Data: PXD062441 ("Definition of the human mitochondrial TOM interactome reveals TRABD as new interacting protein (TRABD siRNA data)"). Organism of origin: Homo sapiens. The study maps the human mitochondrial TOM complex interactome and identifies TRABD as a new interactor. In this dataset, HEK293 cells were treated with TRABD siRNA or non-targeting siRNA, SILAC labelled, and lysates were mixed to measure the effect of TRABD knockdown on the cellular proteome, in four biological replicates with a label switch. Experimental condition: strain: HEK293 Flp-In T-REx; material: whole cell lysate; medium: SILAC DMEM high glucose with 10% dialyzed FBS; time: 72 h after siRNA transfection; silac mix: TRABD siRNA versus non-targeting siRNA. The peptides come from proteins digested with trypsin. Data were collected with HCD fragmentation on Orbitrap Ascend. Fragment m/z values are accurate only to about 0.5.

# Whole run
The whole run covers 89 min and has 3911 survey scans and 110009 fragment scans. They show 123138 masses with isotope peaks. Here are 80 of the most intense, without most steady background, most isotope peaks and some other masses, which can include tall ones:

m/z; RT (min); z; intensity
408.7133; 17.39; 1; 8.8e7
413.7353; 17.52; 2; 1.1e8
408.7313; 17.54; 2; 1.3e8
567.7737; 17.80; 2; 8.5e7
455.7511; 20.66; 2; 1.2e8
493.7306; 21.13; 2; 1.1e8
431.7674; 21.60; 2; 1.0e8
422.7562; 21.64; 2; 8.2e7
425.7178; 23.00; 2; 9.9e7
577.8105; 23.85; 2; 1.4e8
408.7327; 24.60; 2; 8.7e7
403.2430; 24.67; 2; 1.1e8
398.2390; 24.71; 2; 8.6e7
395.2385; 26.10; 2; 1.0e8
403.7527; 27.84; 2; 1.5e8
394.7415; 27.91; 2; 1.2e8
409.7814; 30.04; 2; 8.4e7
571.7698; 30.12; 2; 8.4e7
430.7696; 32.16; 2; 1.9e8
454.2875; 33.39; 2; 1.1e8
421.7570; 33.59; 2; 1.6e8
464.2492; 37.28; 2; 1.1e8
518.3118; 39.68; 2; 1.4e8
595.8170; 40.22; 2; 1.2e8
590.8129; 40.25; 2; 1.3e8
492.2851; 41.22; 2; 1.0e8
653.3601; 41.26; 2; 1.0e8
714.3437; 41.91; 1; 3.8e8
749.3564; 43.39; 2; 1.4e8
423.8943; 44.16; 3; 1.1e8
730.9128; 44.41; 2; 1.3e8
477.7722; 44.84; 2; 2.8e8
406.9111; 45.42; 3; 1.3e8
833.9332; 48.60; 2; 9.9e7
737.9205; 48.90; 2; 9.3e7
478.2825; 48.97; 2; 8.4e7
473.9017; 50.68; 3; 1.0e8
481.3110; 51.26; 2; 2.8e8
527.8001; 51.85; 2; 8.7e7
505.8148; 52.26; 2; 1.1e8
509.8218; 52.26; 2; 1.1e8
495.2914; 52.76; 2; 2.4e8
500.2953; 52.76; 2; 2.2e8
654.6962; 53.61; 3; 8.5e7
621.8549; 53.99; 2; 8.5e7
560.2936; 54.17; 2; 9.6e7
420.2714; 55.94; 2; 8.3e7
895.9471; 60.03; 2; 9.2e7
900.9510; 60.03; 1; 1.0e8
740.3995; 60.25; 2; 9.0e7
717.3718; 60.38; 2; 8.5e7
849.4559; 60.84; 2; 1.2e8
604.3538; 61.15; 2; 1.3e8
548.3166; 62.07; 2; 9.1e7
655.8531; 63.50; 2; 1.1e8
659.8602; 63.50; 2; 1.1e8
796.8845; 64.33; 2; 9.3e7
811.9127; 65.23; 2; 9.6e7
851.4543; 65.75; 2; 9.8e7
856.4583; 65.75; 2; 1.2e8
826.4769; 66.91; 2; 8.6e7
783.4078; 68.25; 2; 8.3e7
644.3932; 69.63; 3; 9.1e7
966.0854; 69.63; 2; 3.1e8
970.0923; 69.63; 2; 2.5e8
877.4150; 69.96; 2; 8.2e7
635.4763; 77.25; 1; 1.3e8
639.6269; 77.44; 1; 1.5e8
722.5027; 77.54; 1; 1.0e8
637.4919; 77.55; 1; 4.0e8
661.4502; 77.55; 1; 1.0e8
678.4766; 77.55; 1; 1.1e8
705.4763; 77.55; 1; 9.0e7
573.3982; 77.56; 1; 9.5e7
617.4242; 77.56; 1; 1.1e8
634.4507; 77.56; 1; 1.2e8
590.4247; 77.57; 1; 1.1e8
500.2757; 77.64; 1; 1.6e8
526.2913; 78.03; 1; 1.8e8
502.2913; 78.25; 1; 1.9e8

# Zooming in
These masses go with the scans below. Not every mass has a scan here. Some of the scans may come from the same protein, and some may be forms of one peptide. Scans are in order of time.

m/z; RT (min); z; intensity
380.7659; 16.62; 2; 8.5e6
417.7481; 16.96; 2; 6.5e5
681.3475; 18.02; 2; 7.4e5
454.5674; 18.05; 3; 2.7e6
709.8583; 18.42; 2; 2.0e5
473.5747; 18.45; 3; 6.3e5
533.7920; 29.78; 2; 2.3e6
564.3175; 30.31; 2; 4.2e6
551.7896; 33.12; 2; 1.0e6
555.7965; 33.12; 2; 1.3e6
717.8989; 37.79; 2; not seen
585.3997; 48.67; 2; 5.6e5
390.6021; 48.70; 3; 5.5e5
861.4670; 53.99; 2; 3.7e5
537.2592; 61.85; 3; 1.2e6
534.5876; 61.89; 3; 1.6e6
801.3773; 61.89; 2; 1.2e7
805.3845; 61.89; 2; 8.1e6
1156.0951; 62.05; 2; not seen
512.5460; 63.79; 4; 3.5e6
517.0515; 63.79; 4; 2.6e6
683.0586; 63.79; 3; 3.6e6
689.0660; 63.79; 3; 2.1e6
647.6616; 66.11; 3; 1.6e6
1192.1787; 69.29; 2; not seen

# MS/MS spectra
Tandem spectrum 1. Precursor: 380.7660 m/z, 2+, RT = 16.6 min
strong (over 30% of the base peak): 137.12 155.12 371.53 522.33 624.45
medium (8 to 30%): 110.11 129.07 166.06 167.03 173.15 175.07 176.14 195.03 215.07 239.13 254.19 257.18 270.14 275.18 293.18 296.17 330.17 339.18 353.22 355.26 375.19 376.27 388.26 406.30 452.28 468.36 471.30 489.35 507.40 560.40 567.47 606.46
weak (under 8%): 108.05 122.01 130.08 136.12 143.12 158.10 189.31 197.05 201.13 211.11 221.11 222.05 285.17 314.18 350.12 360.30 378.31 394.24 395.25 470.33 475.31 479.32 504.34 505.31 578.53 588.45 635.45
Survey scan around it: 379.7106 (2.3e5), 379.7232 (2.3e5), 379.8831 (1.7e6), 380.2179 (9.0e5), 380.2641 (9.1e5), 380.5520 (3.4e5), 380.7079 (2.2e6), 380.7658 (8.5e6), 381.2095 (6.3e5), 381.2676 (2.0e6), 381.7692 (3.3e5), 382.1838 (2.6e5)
Rank 1: K[Label:13C(6)15N(2)]GVITVK[Label:13C(6)15N(2)] (prob. 99%)
From: 60 kDa heat shock protein, mitochondrial (HSPD1, P10809)
Marked peaks: y1 = 155.12, y2 = 254.19, y3 = 355.26, y4 = 468.36, y5 = 567.47, y6 = 624.45, b3 = 293.18, b4 = 406.30, b5 = 507.40, b6 = 606.46, y1-H2O = 137.12, b2-H2O = 176.14, b3-H2O = 275.18, b4-H2O = 388.26, b5-H2O = 489.35, b6-H2O = 588.45, a4 = 378.31, a5 = 479.32, prec-H2O++ = 371.53

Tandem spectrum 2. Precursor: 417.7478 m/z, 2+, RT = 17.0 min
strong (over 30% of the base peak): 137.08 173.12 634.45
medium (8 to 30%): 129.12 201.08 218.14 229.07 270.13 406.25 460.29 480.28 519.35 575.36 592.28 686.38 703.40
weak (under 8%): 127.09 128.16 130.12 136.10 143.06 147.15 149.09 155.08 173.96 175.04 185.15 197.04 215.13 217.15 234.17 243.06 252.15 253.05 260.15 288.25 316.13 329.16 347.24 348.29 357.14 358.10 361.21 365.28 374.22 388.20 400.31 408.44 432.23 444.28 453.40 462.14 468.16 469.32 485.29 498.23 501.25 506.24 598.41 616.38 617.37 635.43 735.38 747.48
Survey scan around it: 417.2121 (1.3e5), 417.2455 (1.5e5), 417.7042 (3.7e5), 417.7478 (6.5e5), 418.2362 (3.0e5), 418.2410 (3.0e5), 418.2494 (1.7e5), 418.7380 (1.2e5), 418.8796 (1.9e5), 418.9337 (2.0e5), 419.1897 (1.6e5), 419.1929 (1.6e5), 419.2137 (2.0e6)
Rank 1: SIDLK[Label:13C(6)15N(2)]DK[Label:13C(6)15N(2)] (prob. 99%)
From: 60 kDa heat shock protein, mitochondrial (HSPD1, P10809) (or a close relative)
Marked peaks: y1 = 155.08, y2 = 270.13, y3 = 406.25, y4 = 519.35, y5 = 634.45, y6 = 747.48, b2 = 201.08, b3 = 316.13, y1-H2O = 137.08, y2-H2O = 252.15, y3-H2O = 388.20, y5-H2O = 616.38, a2 = 173.12, y5 isotope = 635.43

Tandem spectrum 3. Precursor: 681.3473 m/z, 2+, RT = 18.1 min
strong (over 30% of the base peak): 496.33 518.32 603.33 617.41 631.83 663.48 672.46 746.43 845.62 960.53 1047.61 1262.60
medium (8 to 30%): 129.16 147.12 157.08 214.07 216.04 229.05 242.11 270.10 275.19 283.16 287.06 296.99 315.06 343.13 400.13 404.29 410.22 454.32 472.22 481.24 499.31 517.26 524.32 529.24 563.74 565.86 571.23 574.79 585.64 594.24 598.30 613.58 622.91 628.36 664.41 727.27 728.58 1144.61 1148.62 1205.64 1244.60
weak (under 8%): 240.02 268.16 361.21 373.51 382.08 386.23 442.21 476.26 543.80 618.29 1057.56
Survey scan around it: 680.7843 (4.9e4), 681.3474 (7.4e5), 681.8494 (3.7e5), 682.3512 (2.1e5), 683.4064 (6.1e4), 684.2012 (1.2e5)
Rank 1: VGGTSDVEVNEKK (prob. 99%)
From: 60 kDa heat shock protein, mitochondrial (HSPD1, P10809)
Marked peaks: y1 = 147.12, y2 = 275.19, y3 = 404.29, y4 = 518.32, y5 = 617.41, y6 = 746.43, y7 = 845.62, y8 = 960.53, y8++ = 481.24, y9 = 1047.61, y9++ = 524.32, y10 = 1148.62, y10++ = 574.79, y11 = 1205.64, y11++ = 603.33, y12 = 1262.60, y12++ = 631.83, b2 = 157.08, b3 = 214.07, b4 = 315.06, b6 = 517.26, y3-H2O = 386.23, y12-H2O = 1244.60, b6-H2O = 499.31, b7-H2O = 598.30, b8-H2O = 727.27, a2 or y1-H2O = 129.16, prec-H2O++ = 672.46, y5 isotope = 618.29

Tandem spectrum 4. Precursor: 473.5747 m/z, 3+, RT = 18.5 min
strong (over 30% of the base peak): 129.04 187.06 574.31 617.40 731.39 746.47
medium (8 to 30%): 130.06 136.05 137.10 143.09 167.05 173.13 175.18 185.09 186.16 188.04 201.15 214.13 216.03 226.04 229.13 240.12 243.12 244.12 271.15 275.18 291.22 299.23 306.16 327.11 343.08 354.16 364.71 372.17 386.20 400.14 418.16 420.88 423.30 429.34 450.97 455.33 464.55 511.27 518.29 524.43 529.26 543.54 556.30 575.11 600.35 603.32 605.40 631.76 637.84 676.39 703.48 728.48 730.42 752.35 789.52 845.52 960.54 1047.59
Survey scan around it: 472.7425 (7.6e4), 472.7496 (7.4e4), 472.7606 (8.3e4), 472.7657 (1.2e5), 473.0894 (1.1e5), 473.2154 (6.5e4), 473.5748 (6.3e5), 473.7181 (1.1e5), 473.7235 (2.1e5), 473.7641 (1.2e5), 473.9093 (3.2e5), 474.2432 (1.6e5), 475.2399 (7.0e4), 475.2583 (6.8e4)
Compared with scan 3, this peptide measures about 57.02 Da heavier. Recurring here: scan 3's y5, y6, y7, y8, y9, y9++, y11++ and y12++. Shifted by that mass: that scan's b2 to 214.13, b3 to 271.15, b4 to 372.17, b6 to 574.31.
Rank 1: [Carbamidomethyl]-VGGTSDVEVNEKK (prob. 90%)
From: 60 kDa heat shock protein, mitochondrial (HSPD1, P10809)
Marked peaks: y2 = 275.18, y4 = 518.29, y5 = 617.40, y6 = 746.47, y7 = 845.52, y7++ = 423.30, y8 = 960.54, y9 = 1047.59, y9++ = 524.43, y11++ = 603.32, y12++ = 631.76, b2 = 214.13, b3 = 271.15, b4 = 372.17, b6 = 574.31, y5-NH3 = 600.35, b6-H2O = 556.30, a2 = 186.16, a1 or y1-H2O = 129.04

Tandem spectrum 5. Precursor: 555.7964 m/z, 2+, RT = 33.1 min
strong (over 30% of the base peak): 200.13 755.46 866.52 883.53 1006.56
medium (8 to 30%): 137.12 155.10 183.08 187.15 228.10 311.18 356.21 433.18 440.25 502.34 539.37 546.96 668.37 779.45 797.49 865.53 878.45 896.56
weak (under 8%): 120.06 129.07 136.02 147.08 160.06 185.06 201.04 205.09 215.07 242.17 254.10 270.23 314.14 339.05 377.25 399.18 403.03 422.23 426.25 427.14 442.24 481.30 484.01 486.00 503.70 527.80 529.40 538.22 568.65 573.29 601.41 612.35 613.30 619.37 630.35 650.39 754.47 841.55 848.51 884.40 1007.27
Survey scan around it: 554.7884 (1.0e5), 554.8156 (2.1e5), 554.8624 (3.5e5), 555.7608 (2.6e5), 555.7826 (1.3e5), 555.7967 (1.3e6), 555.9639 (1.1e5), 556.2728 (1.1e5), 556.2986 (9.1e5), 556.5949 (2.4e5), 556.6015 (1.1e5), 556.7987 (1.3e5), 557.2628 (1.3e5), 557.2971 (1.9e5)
Rank 1: NLQSEVEGVK[Label:13C(6)15N(2)] (prob. 99%)
From: Vesicle-associated membrane protein 8 (VAMP8, Q9BV40)
Marked peaks: y1 = 155.10, y2 = 254.10, y3 = 311.18, y4 = 440.25, y5 = 539.37, y5++ = 270.23, y6 = 668.37, y7 = 755.46, y8 = 883.53, y8++ = 442.24, b2 = 228.10, b3 = 356.21, y1-H2O = 137.12, y4-H2O = 422.23, y6-H2O = 650.39, y8-H2O = 865.53, y8-H2O++ = 433.18, b4-NH3 = 426.25, a2 = 200.13, prec-H2O++ = 546.96, y8 isotope = 884.40

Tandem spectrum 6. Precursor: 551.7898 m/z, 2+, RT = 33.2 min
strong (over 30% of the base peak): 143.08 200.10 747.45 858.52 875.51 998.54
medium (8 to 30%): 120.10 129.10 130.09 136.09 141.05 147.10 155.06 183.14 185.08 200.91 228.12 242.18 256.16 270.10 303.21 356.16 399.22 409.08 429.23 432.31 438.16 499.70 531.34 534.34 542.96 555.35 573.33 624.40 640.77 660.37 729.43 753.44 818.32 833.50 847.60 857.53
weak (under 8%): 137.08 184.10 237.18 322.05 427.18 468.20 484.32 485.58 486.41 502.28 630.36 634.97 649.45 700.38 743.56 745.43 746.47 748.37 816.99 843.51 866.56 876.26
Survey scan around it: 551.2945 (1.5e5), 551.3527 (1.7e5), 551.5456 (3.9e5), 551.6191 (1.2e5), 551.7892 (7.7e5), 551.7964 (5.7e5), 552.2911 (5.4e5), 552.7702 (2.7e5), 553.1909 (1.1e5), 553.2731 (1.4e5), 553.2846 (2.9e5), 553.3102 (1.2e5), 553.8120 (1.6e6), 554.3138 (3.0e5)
Against scan 5, this peptide measures about 8.01 Da lighter. Recurring here: scan 5's b2 and b3. Moved by the same mass: scan 5's y1 to 147.10, y3 to 303.21, y4 to 432.31, y5 to 531.34, y6 to 660.37.
Rank 1: NLQSEVEGVK (prob. 99%)
From: Vesicle-associated membrane protein 8 (VAMP8, Q9BV40)
Marked peaks: y1 = 147.10, y3 = 303.21, y4 = 432.31, y5 = 531.34, y6 = 660.37, y7 = 747.45, y8 = 875.51, y8++ = 438.16, b2 = 228.12, b3 = 356.16, y1-H2O = 129.10, y7-H2O = 729.43, b5-NH3 = 555.35, a2 = 200.10, b8 or y8-H2O = 857.53, prec-H2O++ = 542.96, y7 isotope = 748.37

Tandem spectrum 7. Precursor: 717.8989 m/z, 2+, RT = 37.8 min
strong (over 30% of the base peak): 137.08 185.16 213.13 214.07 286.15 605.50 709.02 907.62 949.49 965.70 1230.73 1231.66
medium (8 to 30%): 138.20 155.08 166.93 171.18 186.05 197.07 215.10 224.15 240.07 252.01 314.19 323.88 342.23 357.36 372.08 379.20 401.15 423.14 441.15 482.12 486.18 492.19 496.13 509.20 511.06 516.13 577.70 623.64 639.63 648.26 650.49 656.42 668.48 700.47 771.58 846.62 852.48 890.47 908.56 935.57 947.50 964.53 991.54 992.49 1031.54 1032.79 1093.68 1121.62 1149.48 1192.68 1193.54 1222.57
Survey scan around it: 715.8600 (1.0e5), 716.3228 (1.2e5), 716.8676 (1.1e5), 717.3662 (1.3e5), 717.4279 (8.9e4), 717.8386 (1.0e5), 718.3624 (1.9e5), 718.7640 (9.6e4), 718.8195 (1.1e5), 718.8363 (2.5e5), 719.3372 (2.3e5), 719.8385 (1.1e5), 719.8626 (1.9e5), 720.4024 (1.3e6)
Rank 1: IVEQPTVSVTEPK[Label:13C(6)15N(2)] (prob. 99%)
From: DNA polymerase delta subunit 3 (POLD3, Q15054)
Marked peaks: y1 = 155.08, y2 = 252.01, y4 = 482.12, y9 = 965.70, y10 = 1093.68, y11 = 1222.57, b2 = 213.13, b3 = 342.23, y1-H2O = 137.08, y9-H2O = 947.50, b9-H2O = 935.57, a2 = 185.16, a3 = 314.19, b6-H2O or y6-H2O = 650.49, y6 or b6 = 668.48, prec-H2O++ = 709.02

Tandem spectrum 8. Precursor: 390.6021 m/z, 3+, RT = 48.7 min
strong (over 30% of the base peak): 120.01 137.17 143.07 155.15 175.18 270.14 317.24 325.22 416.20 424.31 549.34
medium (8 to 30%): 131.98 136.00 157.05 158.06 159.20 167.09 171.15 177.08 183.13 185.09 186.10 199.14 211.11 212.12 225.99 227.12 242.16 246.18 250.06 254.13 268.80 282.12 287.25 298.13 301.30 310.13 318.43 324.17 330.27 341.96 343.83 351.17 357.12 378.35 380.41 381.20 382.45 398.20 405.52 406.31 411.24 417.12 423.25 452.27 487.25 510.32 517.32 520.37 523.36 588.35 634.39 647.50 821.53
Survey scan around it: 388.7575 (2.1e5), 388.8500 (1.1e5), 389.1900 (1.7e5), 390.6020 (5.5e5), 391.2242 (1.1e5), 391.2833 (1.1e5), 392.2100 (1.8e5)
Rank 1: LK[Label:13C(6)15N(2)]VGLQVVAVK[Label:13C(6)15N(2)] (prob. 99%)
From: 60 kDa heat shock protein, mitochondrial (HSPD1, P10809)
Marked peaks: y1 = 155.15, y2 = 254.13, y3 = 325.22, y4 = 424.31, y5 = 523.36, y8 = 821.53, y8++ = 411.24, b3++ = 175.18, b6 = 647.50, b6++ = 324.17, b8++ = 423.25, y1-H2O = 137.17

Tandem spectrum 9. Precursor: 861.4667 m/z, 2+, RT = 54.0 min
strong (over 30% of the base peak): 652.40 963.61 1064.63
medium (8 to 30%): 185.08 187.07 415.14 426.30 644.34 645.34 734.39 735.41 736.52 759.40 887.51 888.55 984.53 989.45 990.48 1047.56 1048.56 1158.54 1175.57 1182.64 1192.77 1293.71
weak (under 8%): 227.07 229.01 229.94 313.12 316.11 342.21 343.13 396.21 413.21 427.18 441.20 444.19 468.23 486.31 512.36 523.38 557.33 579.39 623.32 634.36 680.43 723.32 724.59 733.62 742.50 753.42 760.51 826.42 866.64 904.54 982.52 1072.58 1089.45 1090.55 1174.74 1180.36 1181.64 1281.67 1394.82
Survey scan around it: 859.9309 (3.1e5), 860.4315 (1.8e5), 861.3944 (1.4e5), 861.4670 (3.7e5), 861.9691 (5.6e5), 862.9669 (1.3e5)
Rank 1: LDVTTQTPLTPEQLR[Label:13C(6)15N(4)] (prob. 99%)
From: Alanine--tRNA ligase, mitochondrial (AARS2, Q5JTZ9)
Marked peaks: y1 = 185.08, y3 = 426.30, y5 = 652.40, y6 = 753.42, y7 = 866.64, y8 = 963.61, y9 = 1064.63, y10 = 1192.77, y11 = 1293.71, y12 = 1394.82, b2 = 229.01, b7 = 759.40, y5-H2O = 634.36, y9-NH3 = 1047.56, y10-H2O = 1174.74, y10-NH3 = 1175.57, b5-H2O = 512.36, b7-NH3 = 742.50, y9-NH3 isotope = 1048.56

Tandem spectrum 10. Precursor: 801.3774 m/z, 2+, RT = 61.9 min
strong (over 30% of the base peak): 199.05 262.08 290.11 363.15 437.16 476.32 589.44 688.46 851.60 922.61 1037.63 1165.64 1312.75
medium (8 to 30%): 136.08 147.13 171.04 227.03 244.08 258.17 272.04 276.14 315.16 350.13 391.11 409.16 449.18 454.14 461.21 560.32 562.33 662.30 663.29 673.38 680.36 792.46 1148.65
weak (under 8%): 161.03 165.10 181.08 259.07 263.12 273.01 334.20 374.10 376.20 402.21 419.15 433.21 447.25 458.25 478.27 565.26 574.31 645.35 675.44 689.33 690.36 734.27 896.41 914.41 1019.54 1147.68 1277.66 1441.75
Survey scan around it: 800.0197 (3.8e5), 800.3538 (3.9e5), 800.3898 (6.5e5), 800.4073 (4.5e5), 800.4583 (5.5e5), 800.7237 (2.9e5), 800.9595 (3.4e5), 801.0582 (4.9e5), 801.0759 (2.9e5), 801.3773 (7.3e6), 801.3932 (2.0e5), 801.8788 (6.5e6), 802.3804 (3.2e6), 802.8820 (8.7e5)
Rank 1: C[Carbamidomethyl]EFQDAYVLLSEK (prob. 99%)
From: 60 kDa heat shock protein, mitochondrial (HSPD1, P10809)
Marked peaks: y1 = 147.13, y2 = 276.14, y3 = 363.15, y4 = 476.32, y5 = 589.44, y6 = 688.46, y7 = 851.60, y8 = 922.61, y9 = 1037.63, y10 = 1165.64, y11 = 1312.75, y12 = 1441.75, b2 = 290.11, b3 = 437.16, b4 = 565.26, b5 = 680.36, b7 = 914.41, y2-H2O = 258.17, y4-H2O = 458.25, y9-H2O = 1019.54, y10-H2O = 1147.68, y10-NH3 = 1148.65, y10-H2O++ = 574.31, b2-H2O = 272.04, b3-H2O = 419.15, b5-H2O = 662.30, b6-NH3 = 734.27, b7-H2O = 896.41, a2 = 262.08, a3 = 409.16, prec-H2O++ = 792.46, imm(Y) = 136.08, y6 isotope = 689.33

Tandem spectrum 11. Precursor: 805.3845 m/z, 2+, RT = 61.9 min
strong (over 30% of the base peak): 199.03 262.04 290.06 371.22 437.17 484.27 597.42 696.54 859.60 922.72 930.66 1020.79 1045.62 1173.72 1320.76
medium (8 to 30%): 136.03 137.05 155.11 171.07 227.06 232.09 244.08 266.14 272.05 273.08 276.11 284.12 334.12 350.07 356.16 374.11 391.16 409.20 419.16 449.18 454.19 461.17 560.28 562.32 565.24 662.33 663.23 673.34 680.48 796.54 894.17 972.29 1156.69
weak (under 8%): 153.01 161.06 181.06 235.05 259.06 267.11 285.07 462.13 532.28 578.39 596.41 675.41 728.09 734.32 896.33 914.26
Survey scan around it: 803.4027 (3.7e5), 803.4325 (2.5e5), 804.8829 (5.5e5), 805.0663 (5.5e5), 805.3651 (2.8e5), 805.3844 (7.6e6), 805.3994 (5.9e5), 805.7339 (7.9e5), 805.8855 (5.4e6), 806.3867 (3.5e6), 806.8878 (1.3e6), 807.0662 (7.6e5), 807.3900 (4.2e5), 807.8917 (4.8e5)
Against scan 10, the neutral mass is about 8.01 Da heavier. Shared peaks include scan 10's b2, b3, b4, b5 and b7. Moved by the same mass: that scan's y1 to 155.11, y2 to 284.12, y3 to 371.22, y4 to 484.27, y5 to 597.42.
Rank 1: C[Carbamidomethyl]EFQDAYVLLSEK[Label:13C(6)15N(2)] (prob. 99%)
From: 60 kDa heat shock protein, mitochondrial (HSPD1, P10809)
Marked peaks: y1 = 155.11, y2 = 284.12, y3 = 371.22, y4 = 484.27, y5 = 597.42, y6 = 696.54, y7 = 859.60, y8 = 930.66, y9 = 1045.62, y10 = 1173.72, y11 = 1320.76, b2 = 290.06, b3 = 437.17, b4 = 565.24, b5 = 680.48, b7 = 914.26, y2-H2O = 266.14, y10-NH3 = 1156.69, y10-H2O++ = 578.39, b2-H2O = 272.05, b3-H2O = 419.16, b5-H2O = 662.33, b5-NH3 = 663.23, b6-NH3 = 734.32, b7-H2O = 896.33, a2 = 262.04, a3 = 409.20, prec-H2O++ = 796.54, imm(Y) = 136.03

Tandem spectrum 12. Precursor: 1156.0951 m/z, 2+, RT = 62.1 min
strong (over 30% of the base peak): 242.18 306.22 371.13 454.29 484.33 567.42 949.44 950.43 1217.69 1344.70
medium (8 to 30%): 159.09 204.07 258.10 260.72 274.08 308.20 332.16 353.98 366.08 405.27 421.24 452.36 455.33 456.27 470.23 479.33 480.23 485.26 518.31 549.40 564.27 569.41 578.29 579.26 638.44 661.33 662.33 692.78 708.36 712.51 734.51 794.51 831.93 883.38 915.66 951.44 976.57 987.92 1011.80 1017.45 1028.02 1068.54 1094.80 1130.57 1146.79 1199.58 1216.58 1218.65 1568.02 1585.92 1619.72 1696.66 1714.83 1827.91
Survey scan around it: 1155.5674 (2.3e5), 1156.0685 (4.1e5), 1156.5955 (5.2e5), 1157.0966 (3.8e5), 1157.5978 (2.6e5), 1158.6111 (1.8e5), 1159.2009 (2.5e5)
Rank 1: IQEIIEQLDVTTSEYEK[Label:13C(6)15N(2)]EK[Label:13C(6)15N(2)] (prob. 99%)
From: 60 kDa heat shock protein, mitochondrial (HSPD1, P10809)
Marked peaks: y4 = 549.40, y5 = 712.51, y9 = 1130.57, y11 = 1344.70, y13 = 1585.92, y14 = 1714.83, y15 = 1827.91, b2 = 242.18, b3 = 371.13, b4 = 484.33, b6-H2O = 708.36, b8-H2O = 949.44, a5 = 569.41, b4 isotope = 485.26

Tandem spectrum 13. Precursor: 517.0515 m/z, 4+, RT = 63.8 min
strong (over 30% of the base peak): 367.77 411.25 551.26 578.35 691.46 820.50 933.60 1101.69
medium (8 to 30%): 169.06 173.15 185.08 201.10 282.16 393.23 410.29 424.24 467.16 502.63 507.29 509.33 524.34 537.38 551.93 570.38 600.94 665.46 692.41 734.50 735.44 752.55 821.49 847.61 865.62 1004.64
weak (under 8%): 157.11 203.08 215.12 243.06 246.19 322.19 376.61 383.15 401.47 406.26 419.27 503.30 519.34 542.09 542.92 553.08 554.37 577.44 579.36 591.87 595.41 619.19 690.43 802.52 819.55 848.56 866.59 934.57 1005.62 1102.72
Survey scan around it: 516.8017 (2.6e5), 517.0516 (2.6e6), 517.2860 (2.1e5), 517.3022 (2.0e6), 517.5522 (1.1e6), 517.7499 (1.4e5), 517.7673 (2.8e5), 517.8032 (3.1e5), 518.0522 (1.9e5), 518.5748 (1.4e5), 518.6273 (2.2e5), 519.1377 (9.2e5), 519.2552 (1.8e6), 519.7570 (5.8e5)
Rank 1: K[Label:13C(6)15N(2)]ISSIQSIVPALEIANAHR[Label:13C(6)15N(4)] (prob. 99%)
From: 60 kDa heat shock protein, mitochondrial (HSPD1, P10809)
Marked peaks: y1 = 185.08, y2 = 322.19, y3 = 393.23, y4 = 507.29, y5 = 578.35, y6 = 691.46, y7 = 820.50, y8 = 933.60, y9 = 1004.64, y10 = 1101.69, y10++ = 551.26, y11++ = 600.94, b3++ = 169.06, b4 = 424.24, b5 = 537.38, b6 = 665.46, b7 = 752.55, b8 = 865.62, y7-H2O = 802.52, y11-H2O++ = 591.87, b4-H2O = 406.26, b5-H2O = 519.34, b7-H2O = 734.50, b8-H2O = 847.61, y5 isotope = 579.36, y6 isotope = 692.41, b8 isotope = 866.59, y8 isotope = 934.57, y9 isotope = 1005.62, y10 isotope = 1102.72

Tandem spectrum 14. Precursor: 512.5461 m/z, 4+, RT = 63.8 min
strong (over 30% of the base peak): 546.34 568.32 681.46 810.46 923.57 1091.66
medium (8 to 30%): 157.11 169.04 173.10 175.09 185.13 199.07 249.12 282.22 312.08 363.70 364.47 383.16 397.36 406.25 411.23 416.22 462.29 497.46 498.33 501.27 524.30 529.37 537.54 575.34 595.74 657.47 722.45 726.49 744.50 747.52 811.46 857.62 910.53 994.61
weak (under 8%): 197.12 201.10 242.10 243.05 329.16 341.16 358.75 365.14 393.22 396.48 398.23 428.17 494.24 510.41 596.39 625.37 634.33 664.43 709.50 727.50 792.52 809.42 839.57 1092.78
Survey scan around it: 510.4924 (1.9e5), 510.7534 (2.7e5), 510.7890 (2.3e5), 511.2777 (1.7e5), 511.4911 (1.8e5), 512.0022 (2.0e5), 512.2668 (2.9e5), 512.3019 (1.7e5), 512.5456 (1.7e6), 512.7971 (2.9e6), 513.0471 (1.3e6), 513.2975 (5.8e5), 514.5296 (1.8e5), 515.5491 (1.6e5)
Rank 1: KISSIQSIVPALEIANAHR (prob. 99%)
From: 60 kDa heat shock protein, mitochondrial (HSPD1, P10809)
Marked peaks: y1 = 175.09, y3 = 383.16, y4 = 497.46, y5 = 568.32, y6 = 681.46, y6++ = 341.16, y7 = 810.46, y8 = 923.57, y8++ = 462.29, y9 = 994.61, y10 = 1091.66, y10++ = 546.34, b2 = 242.10, b4 = 416.22, b5 = 529.37, b6 = 657.47, b7 = 744.50, b8 = 857.62, y6-NH3 = 664.43, y7-H2O = 792.52, y10-H2O++ = 537.54, b7-H2O = 726.49, b8-H2O = 839.57, y4 isotope = 498.33, y7 isotope = 811.46, y10 isotope = 1092.78

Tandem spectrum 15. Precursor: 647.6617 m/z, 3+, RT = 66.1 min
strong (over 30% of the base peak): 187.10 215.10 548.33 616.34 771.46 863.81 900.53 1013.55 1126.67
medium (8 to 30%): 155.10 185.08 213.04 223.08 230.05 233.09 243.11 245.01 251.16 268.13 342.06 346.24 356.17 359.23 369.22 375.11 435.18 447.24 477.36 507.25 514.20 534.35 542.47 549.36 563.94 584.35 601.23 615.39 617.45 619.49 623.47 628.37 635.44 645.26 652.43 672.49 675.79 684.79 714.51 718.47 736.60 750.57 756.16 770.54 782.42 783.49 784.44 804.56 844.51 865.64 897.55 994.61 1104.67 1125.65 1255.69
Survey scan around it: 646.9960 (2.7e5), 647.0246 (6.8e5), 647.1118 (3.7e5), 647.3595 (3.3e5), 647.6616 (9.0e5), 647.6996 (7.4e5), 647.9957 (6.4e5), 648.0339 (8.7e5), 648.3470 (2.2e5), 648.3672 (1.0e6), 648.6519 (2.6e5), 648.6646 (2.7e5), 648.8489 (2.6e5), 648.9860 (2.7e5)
Rank 1: TLNDELEIIEGMK[Label:13C(6)15N(2)]FDR[Label:13C(6)15N(4)] (prob. 99%)
From: 60 kDa heat shock protein, mitochondrial (HSPD1, P10809)
Marked peaks: y1 = 185.08, y3 = 447.24, y5 = 714.51, y6 = 771.46, y7 = 900.53, y8 = 1013.55, y8++ = 507.25, y9 = 1126.67, y9++ = 563.94, y10 = 1255.69, y10++ = 628.37, y11++ = 684.79, y14++ = 863.81, b2 = 215.10, y10-H2O++ = 619.49, a2 = 187.10

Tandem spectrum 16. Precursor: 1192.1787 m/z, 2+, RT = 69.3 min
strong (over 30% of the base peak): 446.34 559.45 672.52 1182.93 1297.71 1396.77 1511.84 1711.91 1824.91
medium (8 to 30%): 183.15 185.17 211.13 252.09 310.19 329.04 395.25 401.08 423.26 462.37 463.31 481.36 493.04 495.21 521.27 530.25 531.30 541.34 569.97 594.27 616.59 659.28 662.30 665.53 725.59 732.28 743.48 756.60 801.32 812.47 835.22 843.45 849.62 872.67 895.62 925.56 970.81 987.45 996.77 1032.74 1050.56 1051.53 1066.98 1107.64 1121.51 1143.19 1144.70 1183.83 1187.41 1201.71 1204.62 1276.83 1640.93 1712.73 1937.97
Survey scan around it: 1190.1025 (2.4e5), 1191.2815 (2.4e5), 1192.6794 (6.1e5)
Rank 1: K[Label:13C(6)15N(2)]PLVIIAEDVDGEALSTLVLNR[Label:13C(6)15N(4)] (prob. 99%)
From: 60 kDa heat shock protein, mitochondrial (HSPD1, P10809)
Marked peaks: y1 = 185.17, y7 = 812.47, y8 = 925.56, y9 = 996.77, y12 = 1297.71, y13 = 1396.77, y14 = 1511.84, y14++ = 756.60, y16 = 1711.91, y17 = 1824.91, y18 = 1937.97, b4 = 446.34, b5 = 559.45, b6 = 672.52, b7 = 743.48, b8 = 872.67, b11 = 1201.71, y3-NH3 = 395.25, y10-H2O = 1107.64, b5-H2O = 541.34, b7-H2O or y6 = 725.59, y15 or b16-H2O = 1640.93, y16 isotope = 1712.73

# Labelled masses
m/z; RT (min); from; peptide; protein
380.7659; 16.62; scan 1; K[Label:13C(6)15N(2)]GVITVK[Label:13C(6)15N(2)]; HSPD1
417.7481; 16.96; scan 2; SIDLK[Label:13C(6)15N(2)]DK[Label:13C(6)15N(2)]; HSPD1 (or a close relative)
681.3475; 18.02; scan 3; VGGTSDVEVNEKK; HSPD1
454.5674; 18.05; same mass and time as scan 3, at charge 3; VGGTSDVEVNEKK; HSPD1
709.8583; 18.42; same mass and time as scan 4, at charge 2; [Carbamidomethyl]-VGGTSDVEVNEKK; HSPD1
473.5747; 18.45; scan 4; [Carbamidomethyl]-VGGTSDVEVNEKK; HSPD1
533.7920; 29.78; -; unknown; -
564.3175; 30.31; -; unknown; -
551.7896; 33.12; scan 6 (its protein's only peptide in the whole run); NLQSEVEGVK; VAMP8 (rests on one peptide)
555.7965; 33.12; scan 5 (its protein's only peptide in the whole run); NLQSEVEGVK[Label:13C(6)15N(2)]; VAMP8 (rests on one peptide)
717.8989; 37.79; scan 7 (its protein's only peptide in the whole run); IVEQPTVSVTEPK[Label:13C(6)15N(2)]; POLD3 (rests on one peptide)
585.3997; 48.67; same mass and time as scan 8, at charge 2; LK[Label:13C(6)15N(2)]VGLQVVAVK[Label:13C(6)15N(2)]; HSPD1
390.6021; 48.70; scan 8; LK[Label:13C(6)15N(2)]VGLQVVAVK[Label:13C(6)15N(2)]; HSPD1
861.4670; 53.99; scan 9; LDVTTQTPLTPEQLR[Label:13C(6)15N(4)]; AARS2
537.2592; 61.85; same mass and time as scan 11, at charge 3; C[Carbamidomethyl]EFQDAYVLLSEK[Label:13C(6)15N(2)]; HSPD1
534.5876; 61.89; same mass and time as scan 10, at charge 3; C[Carbamidomethyl]EFQDAYVLLSEK; HSPD1
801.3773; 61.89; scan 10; C[Carbamidomethyl]EFQDAYVLLSEK; HSPD1
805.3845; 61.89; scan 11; C[Carbamidomethyl]EFQDAYVLLSEK[Label:13C(6)15N(2)]; HSPD1
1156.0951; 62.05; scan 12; IQEIIEQLDVTTSEYEK[Label:13C(6)15N(2)]EK[Label:13C(6)15N(2)]; HSPD1
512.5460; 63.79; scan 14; KISSIQSIVPALEIANAHR; HSPD1
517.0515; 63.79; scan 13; K[Label:13C(6)15N(2)]ISSIQSIVPALEIANAHR[Label:13C(6)15N(4)]; HSPD1
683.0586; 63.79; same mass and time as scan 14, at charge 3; KISSIQSIVPALEIANAHR; HSPD1
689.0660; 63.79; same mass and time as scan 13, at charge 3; K[Label:13C(6)15N(2)]ISSIQSIVPALEIANAHR[Label:13C(6)15N(4)]; HSPD1
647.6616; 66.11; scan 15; TLNDELEIIEGMK[Label:13C(6)15N(2)]FDR[Label:13C(6)15N(4)]; HSPD1
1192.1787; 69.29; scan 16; K[Label:13C(6)15N(2)]PLVIIAEDVDGEALSTLVLNR[Label:13C(6)15N(4)]; HSPD1

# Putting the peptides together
- Scans 1, 2, 3, 4, 8, 10, 11, 12, 13, 14, 15 and 16: 9 peptides of 60 kDa heat shock protein, mitochondrial (HSPD1, P10809). These scans cover residues 83-89, 196-202, 206-221, 237-301, 371-389 and 406-418 of its 573 residues. 1 of the peptides could also come from a close relative.